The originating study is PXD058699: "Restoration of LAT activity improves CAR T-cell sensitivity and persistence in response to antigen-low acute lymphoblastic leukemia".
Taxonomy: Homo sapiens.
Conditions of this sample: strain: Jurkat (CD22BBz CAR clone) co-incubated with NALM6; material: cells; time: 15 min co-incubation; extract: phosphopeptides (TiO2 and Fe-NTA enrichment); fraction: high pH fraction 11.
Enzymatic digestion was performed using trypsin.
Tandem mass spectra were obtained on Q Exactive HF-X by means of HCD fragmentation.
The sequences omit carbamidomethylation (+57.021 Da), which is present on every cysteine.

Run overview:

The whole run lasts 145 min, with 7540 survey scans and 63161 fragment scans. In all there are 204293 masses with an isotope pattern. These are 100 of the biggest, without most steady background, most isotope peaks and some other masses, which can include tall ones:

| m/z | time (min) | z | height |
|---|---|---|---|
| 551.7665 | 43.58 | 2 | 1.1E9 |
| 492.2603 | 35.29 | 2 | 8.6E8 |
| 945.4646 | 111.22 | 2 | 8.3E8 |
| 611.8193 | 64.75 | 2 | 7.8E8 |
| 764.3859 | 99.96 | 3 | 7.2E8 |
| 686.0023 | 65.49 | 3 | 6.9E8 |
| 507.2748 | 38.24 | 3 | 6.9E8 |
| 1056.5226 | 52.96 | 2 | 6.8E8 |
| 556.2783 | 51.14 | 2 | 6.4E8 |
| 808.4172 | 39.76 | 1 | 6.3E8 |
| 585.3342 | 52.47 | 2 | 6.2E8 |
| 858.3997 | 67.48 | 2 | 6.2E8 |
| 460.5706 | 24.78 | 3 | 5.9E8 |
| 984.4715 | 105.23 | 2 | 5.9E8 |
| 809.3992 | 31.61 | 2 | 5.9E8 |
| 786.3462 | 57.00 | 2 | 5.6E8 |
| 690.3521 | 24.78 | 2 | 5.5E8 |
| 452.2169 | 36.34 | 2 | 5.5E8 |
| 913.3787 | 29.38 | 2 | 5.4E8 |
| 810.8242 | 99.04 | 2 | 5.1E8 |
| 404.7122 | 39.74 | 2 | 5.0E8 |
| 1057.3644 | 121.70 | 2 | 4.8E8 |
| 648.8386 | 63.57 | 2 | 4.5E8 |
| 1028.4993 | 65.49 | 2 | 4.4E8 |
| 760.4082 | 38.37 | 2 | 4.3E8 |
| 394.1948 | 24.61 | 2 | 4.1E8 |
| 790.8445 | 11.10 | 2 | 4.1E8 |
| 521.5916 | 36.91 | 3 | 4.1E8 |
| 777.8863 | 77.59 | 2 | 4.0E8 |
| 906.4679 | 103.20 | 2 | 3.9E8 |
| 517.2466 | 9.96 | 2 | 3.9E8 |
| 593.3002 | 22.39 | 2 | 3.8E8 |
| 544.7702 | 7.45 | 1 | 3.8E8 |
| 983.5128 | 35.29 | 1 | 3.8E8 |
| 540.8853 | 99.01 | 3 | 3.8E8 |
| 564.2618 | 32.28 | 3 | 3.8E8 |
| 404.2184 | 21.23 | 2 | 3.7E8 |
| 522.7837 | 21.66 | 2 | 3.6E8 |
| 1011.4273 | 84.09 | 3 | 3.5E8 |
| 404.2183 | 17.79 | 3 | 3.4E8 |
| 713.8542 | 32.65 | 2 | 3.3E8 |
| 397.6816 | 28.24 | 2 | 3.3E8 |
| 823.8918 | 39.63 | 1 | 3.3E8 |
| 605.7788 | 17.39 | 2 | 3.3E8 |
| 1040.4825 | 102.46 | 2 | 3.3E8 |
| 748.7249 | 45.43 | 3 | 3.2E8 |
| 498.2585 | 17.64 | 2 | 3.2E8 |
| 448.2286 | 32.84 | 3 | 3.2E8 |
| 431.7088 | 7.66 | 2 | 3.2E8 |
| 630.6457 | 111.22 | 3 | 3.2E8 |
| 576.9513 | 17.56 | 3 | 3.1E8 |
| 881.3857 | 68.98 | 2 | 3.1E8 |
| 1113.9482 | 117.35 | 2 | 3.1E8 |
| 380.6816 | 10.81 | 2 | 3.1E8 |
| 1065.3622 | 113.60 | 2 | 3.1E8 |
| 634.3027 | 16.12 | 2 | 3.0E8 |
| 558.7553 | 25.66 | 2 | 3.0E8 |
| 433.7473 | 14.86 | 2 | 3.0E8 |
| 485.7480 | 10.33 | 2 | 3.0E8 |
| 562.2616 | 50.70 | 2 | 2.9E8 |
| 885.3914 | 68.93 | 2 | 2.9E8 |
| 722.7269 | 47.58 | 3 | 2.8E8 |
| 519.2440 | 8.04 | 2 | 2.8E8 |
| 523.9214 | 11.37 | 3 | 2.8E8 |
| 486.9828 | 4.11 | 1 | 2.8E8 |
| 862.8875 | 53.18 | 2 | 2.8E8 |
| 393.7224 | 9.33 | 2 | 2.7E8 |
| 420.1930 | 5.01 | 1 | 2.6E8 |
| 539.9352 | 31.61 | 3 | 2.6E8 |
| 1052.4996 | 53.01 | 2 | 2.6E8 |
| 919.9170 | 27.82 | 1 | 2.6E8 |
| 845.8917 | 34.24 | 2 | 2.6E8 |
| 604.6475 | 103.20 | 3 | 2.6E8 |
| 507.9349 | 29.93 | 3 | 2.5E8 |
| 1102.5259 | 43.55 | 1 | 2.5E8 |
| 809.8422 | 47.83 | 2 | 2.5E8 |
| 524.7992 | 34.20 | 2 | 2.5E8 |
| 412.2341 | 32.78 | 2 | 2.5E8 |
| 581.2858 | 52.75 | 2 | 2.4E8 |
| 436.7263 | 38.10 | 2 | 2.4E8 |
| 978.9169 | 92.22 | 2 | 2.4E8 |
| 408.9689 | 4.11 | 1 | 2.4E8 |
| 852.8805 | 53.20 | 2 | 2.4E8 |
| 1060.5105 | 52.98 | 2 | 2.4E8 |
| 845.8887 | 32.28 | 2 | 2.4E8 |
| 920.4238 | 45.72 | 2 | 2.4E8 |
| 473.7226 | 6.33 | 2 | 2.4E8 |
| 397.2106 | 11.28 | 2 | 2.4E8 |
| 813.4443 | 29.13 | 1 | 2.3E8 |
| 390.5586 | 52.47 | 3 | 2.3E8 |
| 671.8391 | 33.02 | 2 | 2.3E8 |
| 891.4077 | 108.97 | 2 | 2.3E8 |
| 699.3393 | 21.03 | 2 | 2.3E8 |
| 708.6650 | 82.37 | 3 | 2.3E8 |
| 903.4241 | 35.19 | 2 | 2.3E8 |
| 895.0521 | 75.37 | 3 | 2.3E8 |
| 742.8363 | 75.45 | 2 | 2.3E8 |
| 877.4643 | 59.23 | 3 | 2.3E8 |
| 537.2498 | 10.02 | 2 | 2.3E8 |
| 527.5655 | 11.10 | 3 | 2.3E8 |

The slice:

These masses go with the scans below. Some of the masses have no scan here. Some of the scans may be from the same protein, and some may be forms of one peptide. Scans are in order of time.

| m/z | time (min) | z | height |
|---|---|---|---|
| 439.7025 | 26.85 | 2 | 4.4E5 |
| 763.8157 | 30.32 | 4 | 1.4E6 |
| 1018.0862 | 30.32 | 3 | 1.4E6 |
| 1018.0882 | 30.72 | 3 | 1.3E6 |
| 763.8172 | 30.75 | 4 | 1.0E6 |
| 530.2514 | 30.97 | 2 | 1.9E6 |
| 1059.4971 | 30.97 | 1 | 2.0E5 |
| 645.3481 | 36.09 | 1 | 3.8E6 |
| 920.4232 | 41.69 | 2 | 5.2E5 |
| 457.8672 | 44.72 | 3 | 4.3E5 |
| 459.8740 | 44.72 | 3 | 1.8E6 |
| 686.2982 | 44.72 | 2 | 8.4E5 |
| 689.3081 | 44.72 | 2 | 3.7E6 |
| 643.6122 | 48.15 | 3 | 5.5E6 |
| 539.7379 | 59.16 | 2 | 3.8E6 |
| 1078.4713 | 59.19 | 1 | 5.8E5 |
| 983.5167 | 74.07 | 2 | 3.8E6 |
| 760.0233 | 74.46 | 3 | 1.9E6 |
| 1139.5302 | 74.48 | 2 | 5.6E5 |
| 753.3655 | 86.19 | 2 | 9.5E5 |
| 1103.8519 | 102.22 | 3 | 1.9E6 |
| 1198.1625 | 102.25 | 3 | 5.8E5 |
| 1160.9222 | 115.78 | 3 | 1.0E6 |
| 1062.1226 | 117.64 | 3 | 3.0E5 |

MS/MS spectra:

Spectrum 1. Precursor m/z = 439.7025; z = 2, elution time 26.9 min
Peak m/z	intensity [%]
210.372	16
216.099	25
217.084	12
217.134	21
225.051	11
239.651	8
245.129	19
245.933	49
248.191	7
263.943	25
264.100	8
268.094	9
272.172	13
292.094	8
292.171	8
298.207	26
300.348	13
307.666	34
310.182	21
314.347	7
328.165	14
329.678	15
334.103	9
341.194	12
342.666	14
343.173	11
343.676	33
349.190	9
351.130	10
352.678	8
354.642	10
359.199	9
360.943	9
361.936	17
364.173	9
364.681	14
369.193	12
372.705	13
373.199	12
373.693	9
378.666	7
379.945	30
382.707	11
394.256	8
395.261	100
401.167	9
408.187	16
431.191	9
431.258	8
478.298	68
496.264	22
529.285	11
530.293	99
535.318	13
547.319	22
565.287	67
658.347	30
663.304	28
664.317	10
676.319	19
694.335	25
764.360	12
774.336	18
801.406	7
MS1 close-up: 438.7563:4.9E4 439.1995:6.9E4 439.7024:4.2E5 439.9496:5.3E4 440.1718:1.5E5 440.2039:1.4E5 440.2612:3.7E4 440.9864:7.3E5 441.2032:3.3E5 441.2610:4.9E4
Best candidate: NTST[+79.9663]PFK[+4.0251] (fairly confident); NTS[+79.9663]TPFK[+4.0251] (doubtful)
From: Protein C1orf43 (C1orf43, Q9BWL3)
Fragment annotation under the best match:
  216.099 b(2)
  239.651 y(4)-H3PO4++
  298.207 y(2)
  395.261 y(3)
  431.191 precursor-NH3++
  478.298 y(4)-H3PO4
  663.304 y(5)
  764.360 y(6)

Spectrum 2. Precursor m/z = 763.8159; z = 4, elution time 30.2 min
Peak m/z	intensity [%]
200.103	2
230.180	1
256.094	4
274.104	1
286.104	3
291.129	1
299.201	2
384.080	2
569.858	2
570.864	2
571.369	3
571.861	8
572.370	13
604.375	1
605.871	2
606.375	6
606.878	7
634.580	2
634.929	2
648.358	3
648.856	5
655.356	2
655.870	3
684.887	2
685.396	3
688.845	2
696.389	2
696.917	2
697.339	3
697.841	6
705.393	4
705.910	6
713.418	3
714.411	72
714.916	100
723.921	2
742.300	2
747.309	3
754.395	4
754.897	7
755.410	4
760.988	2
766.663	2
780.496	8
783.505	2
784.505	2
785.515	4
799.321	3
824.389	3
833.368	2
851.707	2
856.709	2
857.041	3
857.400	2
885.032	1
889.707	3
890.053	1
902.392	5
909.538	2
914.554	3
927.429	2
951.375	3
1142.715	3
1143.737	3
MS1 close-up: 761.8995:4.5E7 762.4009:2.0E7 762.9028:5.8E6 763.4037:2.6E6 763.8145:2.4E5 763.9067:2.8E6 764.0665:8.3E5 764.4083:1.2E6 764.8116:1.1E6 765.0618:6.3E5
Best candidate: no confident match

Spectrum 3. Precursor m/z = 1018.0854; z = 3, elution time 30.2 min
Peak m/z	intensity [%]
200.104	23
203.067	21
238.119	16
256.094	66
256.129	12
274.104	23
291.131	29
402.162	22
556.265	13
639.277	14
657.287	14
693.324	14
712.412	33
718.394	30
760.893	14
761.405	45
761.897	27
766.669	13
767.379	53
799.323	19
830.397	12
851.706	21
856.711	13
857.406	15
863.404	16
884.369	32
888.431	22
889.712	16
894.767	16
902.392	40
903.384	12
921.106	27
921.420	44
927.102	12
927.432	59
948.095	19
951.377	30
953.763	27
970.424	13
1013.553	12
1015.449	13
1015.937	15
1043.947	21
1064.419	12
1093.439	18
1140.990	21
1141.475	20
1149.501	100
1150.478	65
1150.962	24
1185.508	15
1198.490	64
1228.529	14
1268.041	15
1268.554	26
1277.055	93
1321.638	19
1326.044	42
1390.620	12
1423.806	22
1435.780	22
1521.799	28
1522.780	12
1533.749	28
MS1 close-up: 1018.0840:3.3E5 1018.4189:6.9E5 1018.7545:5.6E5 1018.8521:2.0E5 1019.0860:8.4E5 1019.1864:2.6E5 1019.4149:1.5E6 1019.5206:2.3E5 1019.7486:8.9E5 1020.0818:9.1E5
Best candidate: DSAQPSAPNGPEPGGSDQEHS[+79.9663]PHHQCSR[+6.0201] (fairly confident)
From: Leucine-rich repeats and immunoglobulin-like domains protein 1 (LRIG1, Q96JA1)
Fragment annotation:
  200.104 internal AQ
  203.067 b(2)
  238.119 internal PSA-H2O
  256.094 b(3)-H2O
  256.129 internal PSA
  274.104 b(3)
  402.162 b(4)
  556.265 y(4)
  639.277 b(7)-H2O
  657.287 b(7)
  693.324 y(5)
  902.392 y(16)-H3PO4++
  927.432 y(7)
  951.377 y(16)++
  1043.947 y(19)-H3PO4++
  1064.419 y(18)++
  1149.501 y(21)-H3PO4++
  1198.490 y(21)++
  1228.529 y(23)-H3PO4++
  1277.055 y(24)-H3PO4++
  1326.044 y(24)++
  1390.620 y(11)-H3PO4

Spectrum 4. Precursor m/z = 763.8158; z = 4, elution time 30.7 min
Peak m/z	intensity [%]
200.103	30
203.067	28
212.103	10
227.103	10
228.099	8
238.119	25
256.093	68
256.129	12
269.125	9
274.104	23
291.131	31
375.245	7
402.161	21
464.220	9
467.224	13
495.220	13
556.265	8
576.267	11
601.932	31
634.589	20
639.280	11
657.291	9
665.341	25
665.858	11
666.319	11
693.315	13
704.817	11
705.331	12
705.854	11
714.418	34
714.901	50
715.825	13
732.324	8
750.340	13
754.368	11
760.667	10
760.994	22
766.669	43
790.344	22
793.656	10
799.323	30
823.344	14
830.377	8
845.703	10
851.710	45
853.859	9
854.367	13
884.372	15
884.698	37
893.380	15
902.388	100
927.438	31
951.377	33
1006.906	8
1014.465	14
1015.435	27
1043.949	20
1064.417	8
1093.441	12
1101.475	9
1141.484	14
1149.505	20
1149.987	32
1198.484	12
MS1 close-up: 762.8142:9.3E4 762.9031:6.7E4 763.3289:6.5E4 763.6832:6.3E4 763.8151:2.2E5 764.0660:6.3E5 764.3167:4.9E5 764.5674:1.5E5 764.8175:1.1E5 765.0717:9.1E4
The same neutral mass as scan 3, in a different charge state and at about the same time. A modification may sit on another residue here, which would move the fragments between the two sites. Recurring here: that scan's b(4), b(7), y(4), y(5), y(7), y(16)++, y(18)++ and y(21)++.
Best candidate: DSAQPSAPNGPEPGGS[+79.9663]DQEHSPHHQCSR[+6.0201] (confident)
From: Leucine-rich repeats and immunoglobulin-like domains protein 1 (LRIG1, Q96JA1)
Fragment annotation:
  200.103 internal AQ
  203.067 b(2)
  212.103 internal PN
  227.103 internal PE
  238.119 internal PSA-H2O
  256.093 b(3)-H2O
  256.129 internal PSA
  269.125 internal PNG
  274.104 b(3)
  402.161 b(4)
  464.220 y(7)++
  467.224 internal PSAPN
  495.220 internal PNGPE
  556.265 y(4)
  576.267 y(9)++
  634.589 y(16)+++
  639.280 b(7)-H2O
  657.291 b(7)
  693.315 y(5)
  704.817 y(11)++
  799.323 y(21)+++
  830.377 y(6)
  853.859 y(15)-H3PO4++
  854.367 y(15)-H3PO4++ isotope
  884.372 y(24)+++
  902.388 y(16)-H3PO4++
  927.438 y(7)
  951.377 y(16)++
  1006.906 y(17)-H2O++
  1014.465 y(8)
  1015.435 y(18)-H3PO4++
  1043.949 y(19)-H3PO4++
  1064.417 y(18)++
  1149.505 y(21)-H3PO4++
  1198.484 y(21)++

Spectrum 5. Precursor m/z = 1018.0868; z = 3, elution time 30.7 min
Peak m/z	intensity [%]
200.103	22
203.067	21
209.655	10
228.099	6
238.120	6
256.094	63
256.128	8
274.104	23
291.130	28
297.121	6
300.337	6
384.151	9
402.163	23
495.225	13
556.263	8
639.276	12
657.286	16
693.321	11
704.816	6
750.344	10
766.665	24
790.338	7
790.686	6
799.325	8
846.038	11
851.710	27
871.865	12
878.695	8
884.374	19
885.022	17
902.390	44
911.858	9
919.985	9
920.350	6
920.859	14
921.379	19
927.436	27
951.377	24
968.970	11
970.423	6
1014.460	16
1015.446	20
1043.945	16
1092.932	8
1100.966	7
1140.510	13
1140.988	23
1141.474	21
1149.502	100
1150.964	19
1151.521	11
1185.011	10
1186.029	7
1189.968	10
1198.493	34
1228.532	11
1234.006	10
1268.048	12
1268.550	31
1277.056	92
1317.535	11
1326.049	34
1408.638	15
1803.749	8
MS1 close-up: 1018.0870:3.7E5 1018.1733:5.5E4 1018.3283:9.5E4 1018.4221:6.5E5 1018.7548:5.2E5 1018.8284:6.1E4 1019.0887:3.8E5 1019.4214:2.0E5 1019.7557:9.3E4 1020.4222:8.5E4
Same precursor as scan 3 and at about the same time. A modification may sit on another residue here, which would move the fragments between the two sites. The peaks in common include that scan's b(4), b(7), y(4), y(5), y(7), y(16)++, y(21)++ and y(24)++.
Best candidate: DSAQPSAPNGPEPGGS[+79.9663]DQEHSPHHQCSR[+6.0201] (confident)
From: Leucine-rich repeats and immunoglobulin-like domains protein 1 (LRIG1, Q96JA1)
Fragment annotation:
  200.103 internal AQ
  203.067 b(2)
  238.120 internal PSA-H2O
  256.094 b(3)-H2O
  256.128 internal PSA
  274.104 b(3)
  384.151 b(4)-H2O
  402.163 b(4)
  495.225 internal PNGPE
  556.263 y(4)
  639.276 b(7)-H2O
  657.286 b(7)
  693.321 y(5)
  704.816 y(11)++
  902.390 y(16)-H3PO4++
  927.436 y(7)
  951.377 y(16)++
  1014.460 y(8)
  1015.446 y(18)-H3PO4++
  1043.945 y(19)-H3PO4++
  1092.932 y(19)++
  1100.966 y(20)-H3PO4++
  1149.502 y(21)-H3PO4++
  1151.521 y(9)
  1185.011 y(22)-H3PO4++
  1189.968 y(21)-NH3++
  1198.493 y(21)++
  1228.532 y(23)-H3PO4++
  1234.006 y(22)++
  1277.056 y(24)-H3PO4++
  1317.535 y(24)-NH3++
  1326.049 y(24)++
  1408.638 y(11)
  1803.749 b(19)-H3PO4

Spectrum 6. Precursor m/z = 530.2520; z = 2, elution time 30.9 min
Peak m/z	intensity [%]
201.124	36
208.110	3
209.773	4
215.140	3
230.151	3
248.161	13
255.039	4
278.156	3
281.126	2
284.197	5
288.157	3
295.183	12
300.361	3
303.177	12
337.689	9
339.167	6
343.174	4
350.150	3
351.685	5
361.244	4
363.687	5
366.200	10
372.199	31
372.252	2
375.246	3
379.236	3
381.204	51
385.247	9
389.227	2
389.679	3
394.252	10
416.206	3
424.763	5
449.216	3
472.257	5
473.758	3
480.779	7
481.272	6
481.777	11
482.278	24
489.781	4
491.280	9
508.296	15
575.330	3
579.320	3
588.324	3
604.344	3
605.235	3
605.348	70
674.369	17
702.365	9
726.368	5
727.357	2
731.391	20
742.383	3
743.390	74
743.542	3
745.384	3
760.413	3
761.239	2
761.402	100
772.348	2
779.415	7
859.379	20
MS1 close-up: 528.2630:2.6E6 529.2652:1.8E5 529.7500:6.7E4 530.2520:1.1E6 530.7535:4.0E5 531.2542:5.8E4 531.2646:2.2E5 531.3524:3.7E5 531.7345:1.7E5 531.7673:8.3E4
Best candidate: SISS[+79.9663]PNVNR[+6.0201] (confident)
From: Kinesin-like protein KIF13B (KIF13B, Q9NQT8)
Fragment annotation:
  201.124 b(2)
  255.039 internal SS[+79.9663]
  278.156 y(2)-NH3
  288.157 b(3)
  295.183 y(2)
  303.177 y(5)++
  337.689 y(6)-H3PO4++
  381.204 y(7)-H3PO4++
  394.252 y(3)
  508.296 y(4)
  588.324 y(5)-NH3
  605.348 y(5)
  674.369 y(6)-H3PO4
  761.402 y(7)-H3PO4
  772.348 y(6)
  859.379 y(7)

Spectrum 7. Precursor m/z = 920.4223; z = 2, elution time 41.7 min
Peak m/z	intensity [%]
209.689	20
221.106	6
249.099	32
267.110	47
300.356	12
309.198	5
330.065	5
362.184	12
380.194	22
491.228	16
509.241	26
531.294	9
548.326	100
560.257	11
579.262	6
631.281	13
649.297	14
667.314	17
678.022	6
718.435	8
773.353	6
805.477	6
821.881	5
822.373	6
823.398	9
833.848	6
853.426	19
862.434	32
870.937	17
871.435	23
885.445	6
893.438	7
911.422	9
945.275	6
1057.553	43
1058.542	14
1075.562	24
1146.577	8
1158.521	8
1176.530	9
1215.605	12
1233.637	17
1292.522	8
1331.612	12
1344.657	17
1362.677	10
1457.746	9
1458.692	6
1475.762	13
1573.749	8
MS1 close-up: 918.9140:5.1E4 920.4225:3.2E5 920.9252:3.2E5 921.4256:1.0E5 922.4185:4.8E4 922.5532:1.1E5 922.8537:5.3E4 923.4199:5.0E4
Best candidate: EHLESASS[+79.9663]NSGIPAAQR[+6.0201] (tentative); EHLESAS[+79.9663]SNSGIPAAQR[+6.0201] (doubtful); EHLESASSNS[+79.9663]GIPAAQR[+6.0201] (doubtful)
From: Isoform 2 of C2 domain-containing protein 5 (C2CD5, Q86YS7-2) (or a close relative)
Fragment annotation under the best match:
  249.099 b(2)-H2O
  267.110 b(2)
  309.198 y(2)
  362.184 b(3)-H2O
  380.194 b(3)
  491.228 b(4)-H2O
  509.241 b(4)
  531.294 y(5)-NH3
  548.326 y(5)
  649.297 b(6)-H2O
  667.314 b(6)
  718.435 y(7)
  805.477 y(8)
  871.435 precursor-H3PO4++
  911.422 precursor-H2O++
  1075.562 y(11)-H3PO4
  1233.637 y(13)-H3PO4
  1292.522 b(12)
  1331.612 y(13)
  1362.677 y(14)-H3PO4
  1475.762 y(15)-H3PO4
  1573.749 y(15)

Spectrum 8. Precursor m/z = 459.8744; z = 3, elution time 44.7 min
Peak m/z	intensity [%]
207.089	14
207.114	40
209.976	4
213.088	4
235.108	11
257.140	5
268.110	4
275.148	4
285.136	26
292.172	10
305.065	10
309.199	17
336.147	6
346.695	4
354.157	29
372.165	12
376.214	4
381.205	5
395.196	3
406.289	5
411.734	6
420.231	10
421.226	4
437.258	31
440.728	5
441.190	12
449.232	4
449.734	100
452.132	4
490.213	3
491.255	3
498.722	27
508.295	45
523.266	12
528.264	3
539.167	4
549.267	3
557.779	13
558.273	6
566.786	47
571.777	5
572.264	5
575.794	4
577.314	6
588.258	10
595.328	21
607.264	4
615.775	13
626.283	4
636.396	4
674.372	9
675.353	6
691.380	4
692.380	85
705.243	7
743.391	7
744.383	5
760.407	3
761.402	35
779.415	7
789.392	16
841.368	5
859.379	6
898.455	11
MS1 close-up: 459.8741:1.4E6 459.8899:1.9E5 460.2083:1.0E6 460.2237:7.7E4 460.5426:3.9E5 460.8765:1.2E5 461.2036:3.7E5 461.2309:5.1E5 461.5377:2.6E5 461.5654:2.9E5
Best candidate: FSFHS[+79.9663]PSAQQR[+6.0201] (confident)
From: Kinesin-like protein KIF13B (KIF13B, Q9NQT8)
Fragment annotation:
  207.114 a(2)
  235.108 b(2)
  257.140 internal FH-CO
  285.136 internal FH
  292.172 y(2)-NH3
  305.065 internal HS[+79.9663]
  309.199 y(2)
  346.695 y(6)++
  354.157 internal SFH-H2O
  372.165 internal SFH
  381.205 y(7)-H3PO4++
  420.231 y(3)-NH3
  437.258 y(3)
  449.734 y(8)-H3PO4++
  452.132 internal FHS[+79.9663]
  490.213 y(8)-NH3++
  498.722 y(8)++
  508.295 y(4)
  523.266 y(9)-H3PO4++
  539.167 internal SFHS[+79.9663]
  566.786 y(10)-H3PO4++
  577.314 y(5)-H2O
  588.258 b(5)-H3PO4
  595.328 y(5)
  607.264 y(10)-NH3++
  615.775 y(10)++
  674.372 y(6)-H2O
  675.353 y(6)-NH3
  692.380 y(6)
  761.402 y(7)-H3PO4
  841.368 y(7)-H2O
  859.379 y(7)
  898.455 y(8)-H3PO4

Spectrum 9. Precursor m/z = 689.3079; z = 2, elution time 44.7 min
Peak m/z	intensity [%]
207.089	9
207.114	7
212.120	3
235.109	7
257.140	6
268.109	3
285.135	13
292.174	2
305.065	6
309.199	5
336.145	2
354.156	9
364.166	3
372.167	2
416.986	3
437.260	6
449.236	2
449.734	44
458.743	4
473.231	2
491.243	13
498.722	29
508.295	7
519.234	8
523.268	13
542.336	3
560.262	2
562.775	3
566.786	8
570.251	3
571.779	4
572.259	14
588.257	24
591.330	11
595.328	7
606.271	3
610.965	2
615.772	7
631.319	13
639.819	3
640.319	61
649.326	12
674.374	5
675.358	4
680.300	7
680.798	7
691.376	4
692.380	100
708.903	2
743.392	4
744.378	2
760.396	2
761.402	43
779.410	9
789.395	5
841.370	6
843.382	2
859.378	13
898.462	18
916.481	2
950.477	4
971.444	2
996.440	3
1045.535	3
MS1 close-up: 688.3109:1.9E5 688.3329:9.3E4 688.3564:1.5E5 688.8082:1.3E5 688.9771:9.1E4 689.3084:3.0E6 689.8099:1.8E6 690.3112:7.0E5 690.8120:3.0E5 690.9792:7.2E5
The same neutral mass as scan 8, in a different charge state and at about the same time. Shared peaks include that scan's y(2), y(3), y(4), y(5), y(6), y(7), y(8)++ and y(10)++.
Best candidate: FSFHS[+79.9663]PSAQQR[+6.0201] (confident)
From: Kinesin-like protein KIF13B (KIF13B, Q9NQT8)
Fragment annotation:
  207.114 a(2)
  235.109 b(2)
  257.140 internal FH-CO
  285.135 internal FH
  292.174 y(2)-NH3
  305.065 internal HS[+79.9663]
  309.199 y(2)
  354.156 internal SFH-H2O
  364.166 b(3)-H2O
  372.167 internal SFH
  437.260 y(3)
  449.734 y(8)-H3PO4++
  491.243 a(4)
  498.722 y(8)++
  508.295 y(4)
  519.234 b(4)
  523.268 y(9)-H3PO4++
  566.786 y(10)-H3PO4++
  572.259 y(9)++
  588.257 b(5)-H3PO4
  595.328 y(5)
  615.772 y(10)++
  640.319 precursor-H3PO4++
  674.374 y(6)-H2O
  675.358 y(6)-NH3
  680.300 precursor-H2O++
  680.798 precursor-NH3++
  692.380 y(6)
  761.402 y(7)-H3PO4
  841.370 y(7)-H2O
  843.382 b(8)-H3PO4
  859.378 y(7)
  898.462 y(8)-H3PO4
  971.444 b(9)-H3PO4
  996.440 y(8)
  1045.535 y(9)-H3PO4

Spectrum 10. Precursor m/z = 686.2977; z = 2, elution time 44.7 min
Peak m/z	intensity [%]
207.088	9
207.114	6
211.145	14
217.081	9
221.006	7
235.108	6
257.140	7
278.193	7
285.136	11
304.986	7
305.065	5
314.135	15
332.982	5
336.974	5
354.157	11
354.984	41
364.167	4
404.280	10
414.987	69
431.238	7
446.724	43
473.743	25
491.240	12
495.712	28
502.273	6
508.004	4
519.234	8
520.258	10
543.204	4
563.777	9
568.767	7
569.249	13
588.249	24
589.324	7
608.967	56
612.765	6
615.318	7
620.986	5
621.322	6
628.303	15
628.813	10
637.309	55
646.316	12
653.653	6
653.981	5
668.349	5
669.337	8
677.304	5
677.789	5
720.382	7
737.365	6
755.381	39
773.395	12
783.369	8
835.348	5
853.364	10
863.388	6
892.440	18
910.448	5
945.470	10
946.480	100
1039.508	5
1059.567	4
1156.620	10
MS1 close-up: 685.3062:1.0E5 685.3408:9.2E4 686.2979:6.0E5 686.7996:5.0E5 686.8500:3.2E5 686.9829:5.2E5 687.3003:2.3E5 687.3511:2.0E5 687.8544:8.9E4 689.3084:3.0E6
Relative to scan 9, this peptide measures about 6.02 Da lighter. Recurring here: that scan's b(2) and b(4). Shifted by that mass, divided by the ion's charge: that scan's y(3) to 431.238, y(4) to 502.273, y(7) to 853.364, y(8)++ to 495.712, y(9)++ to 569.249.
Best candidate: FSFHS[+79.9663]PSAQQR (fairly confident); FSFHSPS[+79.9663]AQQR (doubtful)
From: Kinesin-like protein KIF13B (KIF13B, Q9NQT8)
Fragment annotation under the best match:
  207.114 a(2)
  235.108 b(2)
  364.167 b(3)-H2O
  431.238 y(3)
  446.724 y(8)-H3PO4++
  491.240 a(4)
  495.712 y(8)++
  502.273 y(4)
  519.234 b(4)
  520.258 y(9)-H3PO4++
  563.777 y(10)-H3PO4++
  569.249 y(9)++
  588.249 b(5)-H3PO4
  612.765 y(10)++
  637.309 precursor-H3PO4++
  668.349 y(6)-H2O
  669.337 y(6)-NH3
  677.789 precursor-NH3++
  755.381 y(7)-H3PO4
  835.348 y(7)-H2O
  853.364 y(7)
  892.440 y(8)-H3PO4
  1039.508 y(9)-H3PO4

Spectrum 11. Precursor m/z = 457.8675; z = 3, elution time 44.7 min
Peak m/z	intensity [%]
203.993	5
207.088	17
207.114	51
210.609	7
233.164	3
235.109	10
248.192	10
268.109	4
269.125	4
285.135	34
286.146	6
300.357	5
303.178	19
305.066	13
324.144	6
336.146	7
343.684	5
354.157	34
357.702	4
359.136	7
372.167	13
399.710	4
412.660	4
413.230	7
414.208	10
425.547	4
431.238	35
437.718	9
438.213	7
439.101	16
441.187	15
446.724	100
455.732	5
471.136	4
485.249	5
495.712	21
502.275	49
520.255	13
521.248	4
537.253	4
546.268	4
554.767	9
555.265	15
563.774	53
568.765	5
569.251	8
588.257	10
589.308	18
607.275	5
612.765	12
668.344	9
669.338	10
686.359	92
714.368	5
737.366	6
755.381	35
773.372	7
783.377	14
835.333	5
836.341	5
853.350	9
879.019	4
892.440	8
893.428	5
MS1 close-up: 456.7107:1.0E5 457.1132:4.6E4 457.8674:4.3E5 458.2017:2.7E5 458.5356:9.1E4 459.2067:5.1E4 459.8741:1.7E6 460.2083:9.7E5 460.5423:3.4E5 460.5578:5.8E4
Same neutral mass as scan 10, in a different charge state and at about the same time. Recurring here: scan 10's b(2), y(3), y(4), y(8)++, y(9)++ and y(10)++.
Best candidate: FSFHS[+79.9663]PSAQQR (confident)
From: Kinesin-like protein KIF13B (KIF13B, Q9NQT8)
Fragment annotation:
  207.114 a(2)
  235.109 b(2)
  285.135 internal FH
  303.178 y(2)
  305.066 internal HS[+79.9663]
  343.684 y(6)++
  354.157 internal SFH-H2O
  372.167 internal SFH
  413.230 y(3)-H2O
  414.208 y(3)-NH3
  431.238 y(3)
  446.724 y(8)-H3PO4++
  485.249 y(4)-NH3
  495.712 y(8)++
  502.275 y(4)
  520.255 y(9)-H3PO4++
  563.774 y(10)-H3PO4++
  569.251 y(9)++
  588.257 b(5)-H3PO4
  589.308 y(5)
  612.765 y(10)++
  668.344 y(6)-H2O
  669.338 y(6)-NH3
  686.359 y(6)
  755.381 y(7)-H3PO4
  836.341 y(7)-NH3
  892.440 y(8)-H3PO4

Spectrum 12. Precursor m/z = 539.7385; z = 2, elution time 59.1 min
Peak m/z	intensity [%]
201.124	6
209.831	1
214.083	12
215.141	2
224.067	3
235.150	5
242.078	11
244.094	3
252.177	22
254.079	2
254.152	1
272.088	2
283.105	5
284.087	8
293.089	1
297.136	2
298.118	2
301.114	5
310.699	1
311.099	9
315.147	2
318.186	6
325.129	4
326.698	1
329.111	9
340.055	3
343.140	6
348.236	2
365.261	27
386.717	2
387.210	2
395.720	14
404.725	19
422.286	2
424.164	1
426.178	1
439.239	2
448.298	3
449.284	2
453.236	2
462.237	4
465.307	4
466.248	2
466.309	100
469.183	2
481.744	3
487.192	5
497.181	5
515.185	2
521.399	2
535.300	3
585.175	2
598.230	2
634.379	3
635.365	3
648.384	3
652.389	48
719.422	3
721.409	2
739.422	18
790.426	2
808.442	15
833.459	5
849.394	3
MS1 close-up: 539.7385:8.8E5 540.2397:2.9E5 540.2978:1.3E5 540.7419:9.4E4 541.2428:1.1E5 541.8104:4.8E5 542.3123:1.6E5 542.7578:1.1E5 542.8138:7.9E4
Best candidate: GDS[+79.9663]SWTLAR[+6.0201] (confident)
From: Leucine-rich repeats and immunoglobulin-like domains protein 1 (LRIG1, Q96JA1)
Fragment annotation:
  215.141 internal TL
  235.150 y(2)-NH3
  242.078 b(3)-H3PO4
  252.177 y(2)
  318.186 y(5)-NH3++
  326.698 y(5)++
  329.111 b(4)-H3PO4
  340.055 b(3)
  348.236 y(3)-NH3
  365.261 y(3)
  404.725 y(7)-H3PO4++
  448.298 y(4)-H2O
  449.284 y(4)-NH3
  462.237 y(8)-H3PO4++
  466.309 y(4)
  515.185 b(5)-H3PO4
  634.379 y(5)-H2O
  635.365 y(5)-NH3
  652.389 y(5)
  721.409 y(6)-H2O
  739.422 y(6)
  808.442 y(7)-H3PO4

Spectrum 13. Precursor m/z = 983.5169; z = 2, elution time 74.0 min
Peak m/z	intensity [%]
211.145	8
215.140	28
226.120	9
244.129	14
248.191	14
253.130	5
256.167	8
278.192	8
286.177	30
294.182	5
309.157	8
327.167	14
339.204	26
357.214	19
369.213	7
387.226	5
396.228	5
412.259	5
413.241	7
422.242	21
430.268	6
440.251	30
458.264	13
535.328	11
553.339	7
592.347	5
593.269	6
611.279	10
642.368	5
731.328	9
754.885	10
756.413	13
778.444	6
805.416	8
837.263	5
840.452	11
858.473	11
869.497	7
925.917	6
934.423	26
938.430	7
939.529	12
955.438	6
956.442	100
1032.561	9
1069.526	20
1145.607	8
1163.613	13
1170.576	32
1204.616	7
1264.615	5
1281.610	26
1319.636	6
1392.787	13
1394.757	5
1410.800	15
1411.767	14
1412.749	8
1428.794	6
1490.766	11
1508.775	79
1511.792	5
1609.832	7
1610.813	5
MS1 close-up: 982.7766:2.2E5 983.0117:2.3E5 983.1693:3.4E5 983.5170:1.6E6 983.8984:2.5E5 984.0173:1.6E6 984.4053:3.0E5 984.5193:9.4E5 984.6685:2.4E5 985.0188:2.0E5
Best candidate: TIAATPIQTLPQSQST[+79.9663]PK[+4.0251] (tentative); TIAATPIQTLPQSQS[+79.9663]TPK[+4.0251] (doubtful); TIAATPIQTLPQS[+79.9663]QSTPK[+4.0251] (doubtful)
From: POU domain, class 2, transcription factor 1 (POU2F1, P14859)
Fragment annotation under the best match:
  211.145 internal PI
  215.140 b(2)
  226.120 internal PQ
  244.129 internal AAT
  248.191 y(2)
  256.167 internal IAA
  286.177 b(3)
  339.204 b(4)-H2O
  357.214 b(4)
  430.268 a(5)
  440.251 b(5)-H2O
  458.264 b(5)
  553.339 internal PIQTL
  731.328 y(6)
  754.885 y(13)++
  778.444 b(8)-H2O
  805.416 y(14)++
  858.473 y(8)-H3PO4
  938.430 y(8)-H2O
  956.442 y(8)
  1069.526 y(9)
  1170.576 y(10)
  1281.610 y(11)-NH3
  1410.800 y(13)-H3PO4
  1490.766 y(13)-H2O
  1508.775 y(13)
  1609.832 y(14)

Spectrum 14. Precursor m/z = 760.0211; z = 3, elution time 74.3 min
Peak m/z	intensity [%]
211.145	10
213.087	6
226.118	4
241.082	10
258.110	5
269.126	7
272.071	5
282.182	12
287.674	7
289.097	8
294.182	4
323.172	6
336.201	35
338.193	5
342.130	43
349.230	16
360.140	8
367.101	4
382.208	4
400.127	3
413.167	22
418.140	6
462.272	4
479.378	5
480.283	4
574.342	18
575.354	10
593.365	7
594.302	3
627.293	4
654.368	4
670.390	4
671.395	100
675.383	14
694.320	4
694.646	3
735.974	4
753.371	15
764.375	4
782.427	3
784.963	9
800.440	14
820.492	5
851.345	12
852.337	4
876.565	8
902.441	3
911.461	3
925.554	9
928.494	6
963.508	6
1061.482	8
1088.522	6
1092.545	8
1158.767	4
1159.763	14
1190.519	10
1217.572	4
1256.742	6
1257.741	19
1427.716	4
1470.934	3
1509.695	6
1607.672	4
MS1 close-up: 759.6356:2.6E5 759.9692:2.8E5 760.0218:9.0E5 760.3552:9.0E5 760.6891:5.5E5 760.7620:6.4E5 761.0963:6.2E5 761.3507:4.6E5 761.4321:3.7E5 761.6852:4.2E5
Best candidate: ANT[+79.9663]LSHFPIECQEPPQPAR[+6.0201] (leaning); ANTLS[+79.9663]HFPIECQEPPQPAR[+6.0201] (doubtful)
From: TBC1 domain family member 1 (TBC1D1, Q86TI0)
Fragment annotation under the best match:
  211.145 internal PI
  226.118 internal PQ
  258.110 internal QE
  269.126 b(3)-H3PO4
  287.674 y(5)++
  289.097 internal CQ
  323.172 internal PPQ
  336.201 y(6)++
  349.230 y(3)
  367.101 b(3)
  382.208 b(4)-H3PO4
  400.127 internal ECQ-H2O
  418.140 internal ECQ
  574.342 y(5)
  654.368 y(6)-NH3
  671.395 y(6)
  753.371 b(7)-H3PO4
  782.427 y(7)-H2O
  800.440 y(7)
  851.345 b(7)
  911.461 y(8)-NH3
  928.494 y(8)
  963.508 b(9)-H3PO4
  1061.482 b(9)
  1088.522 y(9)
  1092.545 b(10)-H3PO4
  1190.519 b(10)
  1217.572 y(10)
  1427.716 y(12)
  1509.695 b(13)-H3PO4
  1607.672 b(13)

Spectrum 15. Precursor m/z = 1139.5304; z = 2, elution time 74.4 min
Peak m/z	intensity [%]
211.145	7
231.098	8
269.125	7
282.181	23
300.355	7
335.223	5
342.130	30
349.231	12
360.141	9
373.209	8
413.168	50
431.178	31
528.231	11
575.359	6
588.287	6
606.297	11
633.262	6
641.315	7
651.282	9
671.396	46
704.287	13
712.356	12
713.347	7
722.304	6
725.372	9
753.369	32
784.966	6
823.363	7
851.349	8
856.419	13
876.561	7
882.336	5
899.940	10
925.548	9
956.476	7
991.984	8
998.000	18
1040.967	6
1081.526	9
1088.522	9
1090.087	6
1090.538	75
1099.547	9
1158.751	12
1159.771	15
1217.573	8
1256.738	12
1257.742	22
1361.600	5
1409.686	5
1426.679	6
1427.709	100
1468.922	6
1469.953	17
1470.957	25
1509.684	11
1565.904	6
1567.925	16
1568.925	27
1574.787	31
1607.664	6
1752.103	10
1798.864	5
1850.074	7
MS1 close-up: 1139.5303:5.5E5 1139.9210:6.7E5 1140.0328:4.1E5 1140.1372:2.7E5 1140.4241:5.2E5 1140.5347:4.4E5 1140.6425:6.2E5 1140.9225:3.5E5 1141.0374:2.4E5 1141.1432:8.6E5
Best candidate: ANT[+79.9663]LSHFPIECQEPPQPAR[+6.0201] (confident)
From: TBC1 domain family member 1 (TBC1D1, Q86TI0)
Fragment annotation:
  211.145 internal PI
  269.125 b(3)-H3PO4
  349.231 y(3)
  606.297 b(6)-H3PO4
  671.396 y(6)
  704.287 b(6)
  753.369 b(7)-H3PO4
  851.349 b(7)
  856.419 y(14)++
  899.940 y(15)++
  956.476 y(16)++
  998.000 y(17)-H3PO4++
  1088.522 y(9)
  1090.538 precursor-H3PO4++
  1217.573 y(10)
  1427.709 y(12)
  1509.684 b(13)-H3PO4
  1574.787 y(13)
  1607.664 b(13)
  1798.864 y(15)

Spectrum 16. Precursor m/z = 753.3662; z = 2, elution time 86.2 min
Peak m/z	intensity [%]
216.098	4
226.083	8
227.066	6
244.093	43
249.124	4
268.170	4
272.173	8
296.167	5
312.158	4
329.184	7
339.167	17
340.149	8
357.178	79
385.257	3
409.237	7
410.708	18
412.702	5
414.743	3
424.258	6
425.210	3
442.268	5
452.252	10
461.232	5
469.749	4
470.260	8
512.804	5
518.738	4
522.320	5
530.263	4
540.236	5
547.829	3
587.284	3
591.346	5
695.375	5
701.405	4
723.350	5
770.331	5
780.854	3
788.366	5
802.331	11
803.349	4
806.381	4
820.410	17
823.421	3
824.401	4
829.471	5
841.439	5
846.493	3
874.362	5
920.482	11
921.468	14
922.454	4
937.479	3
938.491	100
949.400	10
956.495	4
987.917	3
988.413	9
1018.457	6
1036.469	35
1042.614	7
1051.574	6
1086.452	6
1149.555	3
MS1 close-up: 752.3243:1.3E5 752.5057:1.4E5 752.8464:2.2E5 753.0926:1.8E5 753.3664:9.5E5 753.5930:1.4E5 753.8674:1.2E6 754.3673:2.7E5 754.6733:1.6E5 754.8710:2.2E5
Best candidate: QDLIPSYS[+79.9663]LGSNK[+4.0251] (leaning); QDLIPS[+79.9663]YSLGSNK[+4.0251] (doubtful)
From: Kinesin-like protein KIF13B (KIF13B, Q9NQT8)
Fragment annotation under the best match:
  216.098 a(2)
  226.083 b(2)-H2O
  227.066 b(2)-NH3
  244.093 b(2)
  329.184 a(3)
  339.167 b(3)-H2O
  340.149 b(3)-NH3
  357.178 b(3)
  409.237 y(4)
  442.268 a(4)
  452.252 b(4)-H2O
  469.749 y(9)-H3PO4++
  470.260 b(4)
  518.738 y(9)++
  522.320 y(5)
  591.346 y(6)-H3PO4
  841.439 y(8)-H3PO4
  938.491 y(9)-H3PO4
  1018.457 y(9)-H2O
  1036.469 y(9)
  1051.574 y(10)-H3PO4
  1149.555 y(10)

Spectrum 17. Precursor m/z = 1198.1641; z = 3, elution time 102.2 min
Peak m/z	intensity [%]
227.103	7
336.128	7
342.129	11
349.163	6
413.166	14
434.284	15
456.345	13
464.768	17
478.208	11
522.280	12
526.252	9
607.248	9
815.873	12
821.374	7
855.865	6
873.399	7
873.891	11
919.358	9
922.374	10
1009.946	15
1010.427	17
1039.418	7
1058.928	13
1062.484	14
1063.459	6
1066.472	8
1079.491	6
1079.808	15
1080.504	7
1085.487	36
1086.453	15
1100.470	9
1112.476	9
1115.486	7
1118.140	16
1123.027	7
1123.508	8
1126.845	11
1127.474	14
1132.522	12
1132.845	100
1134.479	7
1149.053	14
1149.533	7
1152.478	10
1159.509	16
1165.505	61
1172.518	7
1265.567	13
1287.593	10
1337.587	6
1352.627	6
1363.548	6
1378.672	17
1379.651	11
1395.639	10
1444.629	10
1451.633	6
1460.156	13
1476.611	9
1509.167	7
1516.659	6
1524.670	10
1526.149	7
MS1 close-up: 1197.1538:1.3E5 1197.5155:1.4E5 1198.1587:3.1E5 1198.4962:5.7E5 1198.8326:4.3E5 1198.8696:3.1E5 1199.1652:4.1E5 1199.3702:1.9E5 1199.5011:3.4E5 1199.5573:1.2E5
Best candidate: AAS[+79.9663]HEESESEILISADDEMEES[+79.9663]DVEEDLR[+6.0201]R[+6.0201] (fairly confident)
From: Store-operated calcium entry regulator STIMATE (STIMATE, Q86TL2)
Fragment annotation:
  349.163 b(4)-H3PO4
  456.345 y(3)
  464.768 y(7)++
  478.208 b(5)-H3PO4
  522.280 y(8)++
  607.248 b(6)-H3PO4
  815.873 y(13)-H3PO4++
  855.865 y(13)-H2O++
  873.399 y(14)-H3PO4++
  922.374 y(14)++
  1009.946 y(17)-H3PO4++
  1058.928 y(17)++
  1066.472 y(18)-H3PO4++
  1115.486 y(18)++
  1123.027 y(19)-H3PO4++
  1152.478 b(11)-H3PO4
  1165.505 precursor-H3PO4+++
  1265.567 b(12)-H3PO4
  1287.593 y(22)-H3PO4++
  1363.548 b(12)
  1378.672 b(13)-H3PO4
  1395.639 y(24)-H3PO4++
  1444.629 y(24)++
  1451.633 y(11)-NH3
  1460.156 y(25)-H3PO4++
  1476.611 b(13)
  1509.167 y(25)++
  1524.670 y(26)-H3PO4++

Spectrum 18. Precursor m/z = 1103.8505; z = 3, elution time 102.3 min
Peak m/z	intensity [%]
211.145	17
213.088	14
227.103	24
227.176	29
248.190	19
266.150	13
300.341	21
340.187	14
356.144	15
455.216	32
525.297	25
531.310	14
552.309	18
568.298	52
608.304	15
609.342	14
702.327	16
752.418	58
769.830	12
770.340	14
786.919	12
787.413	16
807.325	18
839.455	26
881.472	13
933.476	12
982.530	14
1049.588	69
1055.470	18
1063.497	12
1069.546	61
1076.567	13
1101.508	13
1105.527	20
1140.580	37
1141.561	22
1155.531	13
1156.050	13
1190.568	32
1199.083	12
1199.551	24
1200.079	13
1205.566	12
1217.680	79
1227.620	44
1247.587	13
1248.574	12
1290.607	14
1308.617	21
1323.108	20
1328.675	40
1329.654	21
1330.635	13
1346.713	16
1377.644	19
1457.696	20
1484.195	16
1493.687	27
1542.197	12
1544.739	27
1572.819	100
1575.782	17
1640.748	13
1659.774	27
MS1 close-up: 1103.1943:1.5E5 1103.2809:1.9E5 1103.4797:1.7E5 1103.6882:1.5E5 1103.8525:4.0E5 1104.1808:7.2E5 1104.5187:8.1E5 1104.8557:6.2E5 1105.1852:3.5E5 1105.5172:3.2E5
Best candidate: LLGSSEDLSS[+79.9663]DSESHLPEEPAPLSPQQAFR[+6.0201] (doubtful); LLGSSEDLSSDSES[+79.9663]HLPEEPAPLSPQQAFR[+6.0201] (doubtful); LLGSSEDLS[+79.9663]SDSESHLPEEPAPLSPQQAFR[+6.0201] (doubtful); LLGSSEDLSSDS[+79.9663]ESHLPEEPAPLSPQQAFR[+6.0201] (doubtful)
From: TBC1 domain family member 1 (TBC1D1, Q86TI0)
Fragment annotation under the best match:
  227.176 b(2)
  266.150 internal PAP
  340.187 internal LPE
  356.144 internal PEE
  525.297 y(9)++
  552.309 y(10)-NH3++
  609.342 y(11)++
  702.327 b(7)
  752.418 y(6)
  786.919 y(14)++
  839.455 y(7)
  1049.588 y(9)
  1199.083 y(22)-H3PO4++
  1217.680 y(11)
  1346.713 y(12)
  1377.644 y(25)-H3PO4++
  1542.197 y(28)++
  1572.819 y(14)

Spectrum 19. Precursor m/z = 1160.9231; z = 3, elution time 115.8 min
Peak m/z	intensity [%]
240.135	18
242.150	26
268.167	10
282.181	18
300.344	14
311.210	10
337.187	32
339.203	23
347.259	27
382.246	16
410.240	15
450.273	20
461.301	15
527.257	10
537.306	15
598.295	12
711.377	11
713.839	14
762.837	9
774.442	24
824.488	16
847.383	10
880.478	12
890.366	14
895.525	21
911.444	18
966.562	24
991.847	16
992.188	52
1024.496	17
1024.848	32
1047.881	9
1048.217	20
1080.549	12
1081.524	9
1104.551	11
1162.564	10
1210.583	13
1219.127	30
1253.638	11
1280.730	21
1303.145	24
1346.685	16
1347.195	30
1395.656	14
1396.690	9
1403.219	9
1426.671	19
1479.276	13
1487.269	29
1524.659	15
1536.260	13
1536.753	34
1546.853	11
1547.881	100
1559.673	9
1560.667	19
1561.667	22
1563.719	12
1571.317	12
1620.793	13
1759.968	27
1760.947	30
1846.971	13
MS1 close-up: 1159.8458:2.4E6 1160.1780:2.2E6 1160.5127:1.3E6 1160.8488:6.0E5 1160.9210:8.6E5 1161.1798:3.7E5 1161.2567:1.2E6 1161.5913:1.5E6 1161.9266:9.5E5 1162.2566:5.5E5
Best candidate: GIAPAPALSVS[+79.9663]PQNNHSPDPGLSNLAASYLNPVK[+4.0251] (fairly confident)
From: Kinesin-like protein KIF13B (KIF13B, Q9NQT8)
Fragment annotation:
  240.135 internal APA
  242.150 b(3)
  268.167 internal PGL
  282.181 internal IAP
  311.210 a(4)
  337.187 internal APAP
  339.203 b(4)
  347.259 y(3)
  382.246 a(5)
  410.240 b(5)
  450.273 internal PAPAL
  461.301 y(4)
  537.306 internal PAPALS
  774.442 y(15)++
  824.488 y(7)
  880.478 y(17)++
  895.525 y(8)
  966.562 y(9)
  1080.549 y(31)+++
  1219.127 y(23)++
  1253.638 y(24)-H3PO4++
  1280.730 y(12)
  1303.145 y(25)-H3PO4++
  1346.685 y(26)-H3PO4++
  1347.195 y(26)-H3PO4++ isotope
  1395.656 y(26)++
  1403.219 y(27)-H3PO4++
  1487.269 y(29)-H3PO4++
  1536.260 y(29)++
  1536.753 y(29)++ isotope
  1547.881 y(15)
  1571.317 y(31)-H3PO4++
  1759.968 y(17)
  1846.971 y(18)

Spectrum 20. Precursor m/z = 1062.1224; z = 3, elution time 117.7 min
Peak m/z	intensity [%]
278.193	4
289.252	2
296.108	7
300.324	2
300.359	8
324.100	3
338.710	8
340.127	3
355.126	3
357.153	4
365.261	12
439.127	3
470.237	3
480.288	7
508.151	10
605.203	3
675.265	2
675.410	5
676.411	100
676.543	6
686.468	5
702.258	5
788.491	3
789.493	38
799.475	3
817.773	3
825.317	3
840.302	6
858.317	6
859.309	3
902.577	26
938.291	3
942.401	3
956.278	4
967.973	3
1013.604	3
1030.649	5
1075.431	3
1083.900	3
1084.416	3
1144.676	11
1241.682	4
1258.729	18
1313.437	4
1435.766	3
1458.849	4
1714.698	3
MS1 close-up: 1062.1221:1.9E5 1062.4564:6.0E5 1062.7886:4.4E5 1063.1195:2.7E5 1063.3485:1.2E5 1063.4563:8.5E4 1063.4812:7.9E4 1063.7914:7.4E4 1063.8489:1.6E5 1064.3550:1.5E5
Best candidate: CYDS[+79.9663]PPSS[+79.9663]PEMNNSSINNQLLPVDAIR[+6.0201] (leaning); CYDS[+79.9663]PPS[+79.9663]SPEMNNSSINNQLLPVDAIR[+6.0201] (doubtful)
From: Protein PALS2 (PALS2, Q9NZW5)
Fragment annotation under the best match:
  296.108 a(2)
  324.100 b(2)
  338.710 y(6)++
  357.153 internal NNQ
  365.261 y(3)
  439.127 b(3)
  470.237 internal INNQ
  480.288 y(4)
  508.151 b(4)-H3PO4
  605.203 b(5)-H3PO4
  676.411 y(6)
  702.258 b(6)-H3PO4
  789.493 y(7)
  902.577 y(8)
  956.278 b(8)-H3PO4
  1013.604 y(9)-NH3
  1030.649 y(9)
  1144.676 y(10)
  1241.682 y(11)-NH3
  1258.729 y(11)
  1313.437 b(11)-H3PO4
  1458.849 y(13)

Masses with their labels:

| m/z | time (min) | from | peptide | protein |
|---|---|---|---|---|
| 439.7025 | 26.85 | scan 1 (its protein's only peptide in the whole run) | NTST[+79.9663]PFK[+4.0251] (site uncertain) | C1orf43 (rests on one peptide) |
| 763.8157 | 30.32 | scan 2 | unknown | - |
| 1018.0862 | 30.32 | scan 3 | DSAQPSAPNGPEPGGSDQEHS[+79.9663]PHHQCSR[+6.0201] | LRIG1 |
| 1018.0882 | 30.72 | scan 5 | DSAQPSAPNGPEPGGS[+79.9663]DQEHSPHHQCSR[+6.0201] | LRIG1 |
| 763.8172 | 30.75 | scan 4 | DSAQPSAPNGPEPGGS[+79.9663]DQEHSPHHQCSR[+6.0201] | LRIG1 |
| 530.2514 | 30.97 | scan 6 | SISS[+79.9663]PNVNR[+6.0201] | KIF13B |
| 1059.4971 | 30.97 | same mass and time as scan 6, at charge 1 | SISS[+79.9663]PNVNR[+6.0201] | KIF13B |
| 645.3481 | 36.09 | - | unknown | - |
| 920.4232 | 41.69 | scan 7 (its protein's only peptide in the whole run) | EHLESASS[+79.9663]NSGIPAAQR[+6.0201] (site uncertain) | C2CD5 (or a close relative) (rests on one peptide) |
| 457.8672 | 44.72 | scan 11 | FSFHS[+79.9663]PSAQQR | KIF13B |
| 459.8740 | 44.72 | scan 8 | FSFHS[+79.9663]PSAQQR[+6.0201] | KIF13B |
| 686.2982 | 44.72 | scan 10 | FSFHS[+79.9663]PSAQQR (site uncertain) | KIF13B |
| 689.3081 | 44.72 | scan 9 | FSFHS[+79.9663]PSAQQR[+6.0201] | KIF13B |
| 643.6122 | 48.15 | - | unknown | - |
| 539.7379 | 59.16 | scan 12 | GDS[+79.9663]SWTLAR[+6.0201] | LRIG1 |
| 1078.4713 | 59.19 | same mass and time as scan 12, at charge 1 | GDS[+79.9663]SWTLAR[+6.0201] | LRIG1 |
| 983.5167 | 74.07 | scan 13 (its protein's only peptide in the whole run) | TIAATPIQTLPQSQST[+79.9663]PK[+4.0251] (site uncertain) | POU2F1 (rests on one peptide) |
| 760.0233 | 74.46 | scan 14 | ANT[+79.9663]LSHFPIECQEPPQPAR[+6.0201] (site uncertain) | TBC1D1 |
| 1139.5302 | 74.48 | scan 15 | ANT[+79.9663]LSHFPIECQEPPQPAR[+6.0201] | TBC1D1 |
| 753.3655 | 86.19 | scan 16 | QDLIPSYS[+79.9663]LGSNK[+4.0251] (site uncertain) | KIF13B |
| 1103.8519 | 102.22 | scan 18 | LLGSSEDLSS[+79.9663]DSESHLPEEPAPLSPQQAFR[+6.0201] (site uncertain) | TBC1D1 |
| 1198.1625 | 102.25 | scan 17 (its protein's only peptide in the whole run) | AAS[+79.9663]HEESESEILISADDEMEES[+79.9663]DVEEDLR[+6.0201]R[+6.0201] | STIMATE (rests on one peptide) |
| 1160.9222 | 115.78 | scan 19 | GIAPAPALSVS[+79.9663]PQNNHSPDPGLSNLAASYLNPVK[+4.0251] | KIF13B |
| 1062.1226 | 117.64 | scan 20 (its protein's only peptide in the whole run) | CYDS[+79.9663]PPSS[+79.9663]PEMNNSSINNQLLPVDAIR[+6.0201] (site uncertain) | PALS2 (rests on one peptide) |

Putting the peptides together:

- Scans 3, 4, 5 and 12: 2 peptides of Leucine-rich repeats and immunoglobulin-like domains protein 1 (LRIG1, Q96JA1). These scans cover residues 955-982 and 1019-1027 of its 1093 residues.
- Scans 6, 8, 9, 10, 11, 16 and 19: 4 peptides of Kinesin-like protein KIF13B (KIF13B, Q9NQT8). These scans cover residues 657-667, 1379-1387, 1393-1405 and 1422-1455 of its 1826 residues.
- Scans 14, 15 and 18: 2 peptides of TBC1 domain family member 1 (TBC1D1, Q86TI0). These scans cover residues 562-591 and 594-612 of its 1168 residues.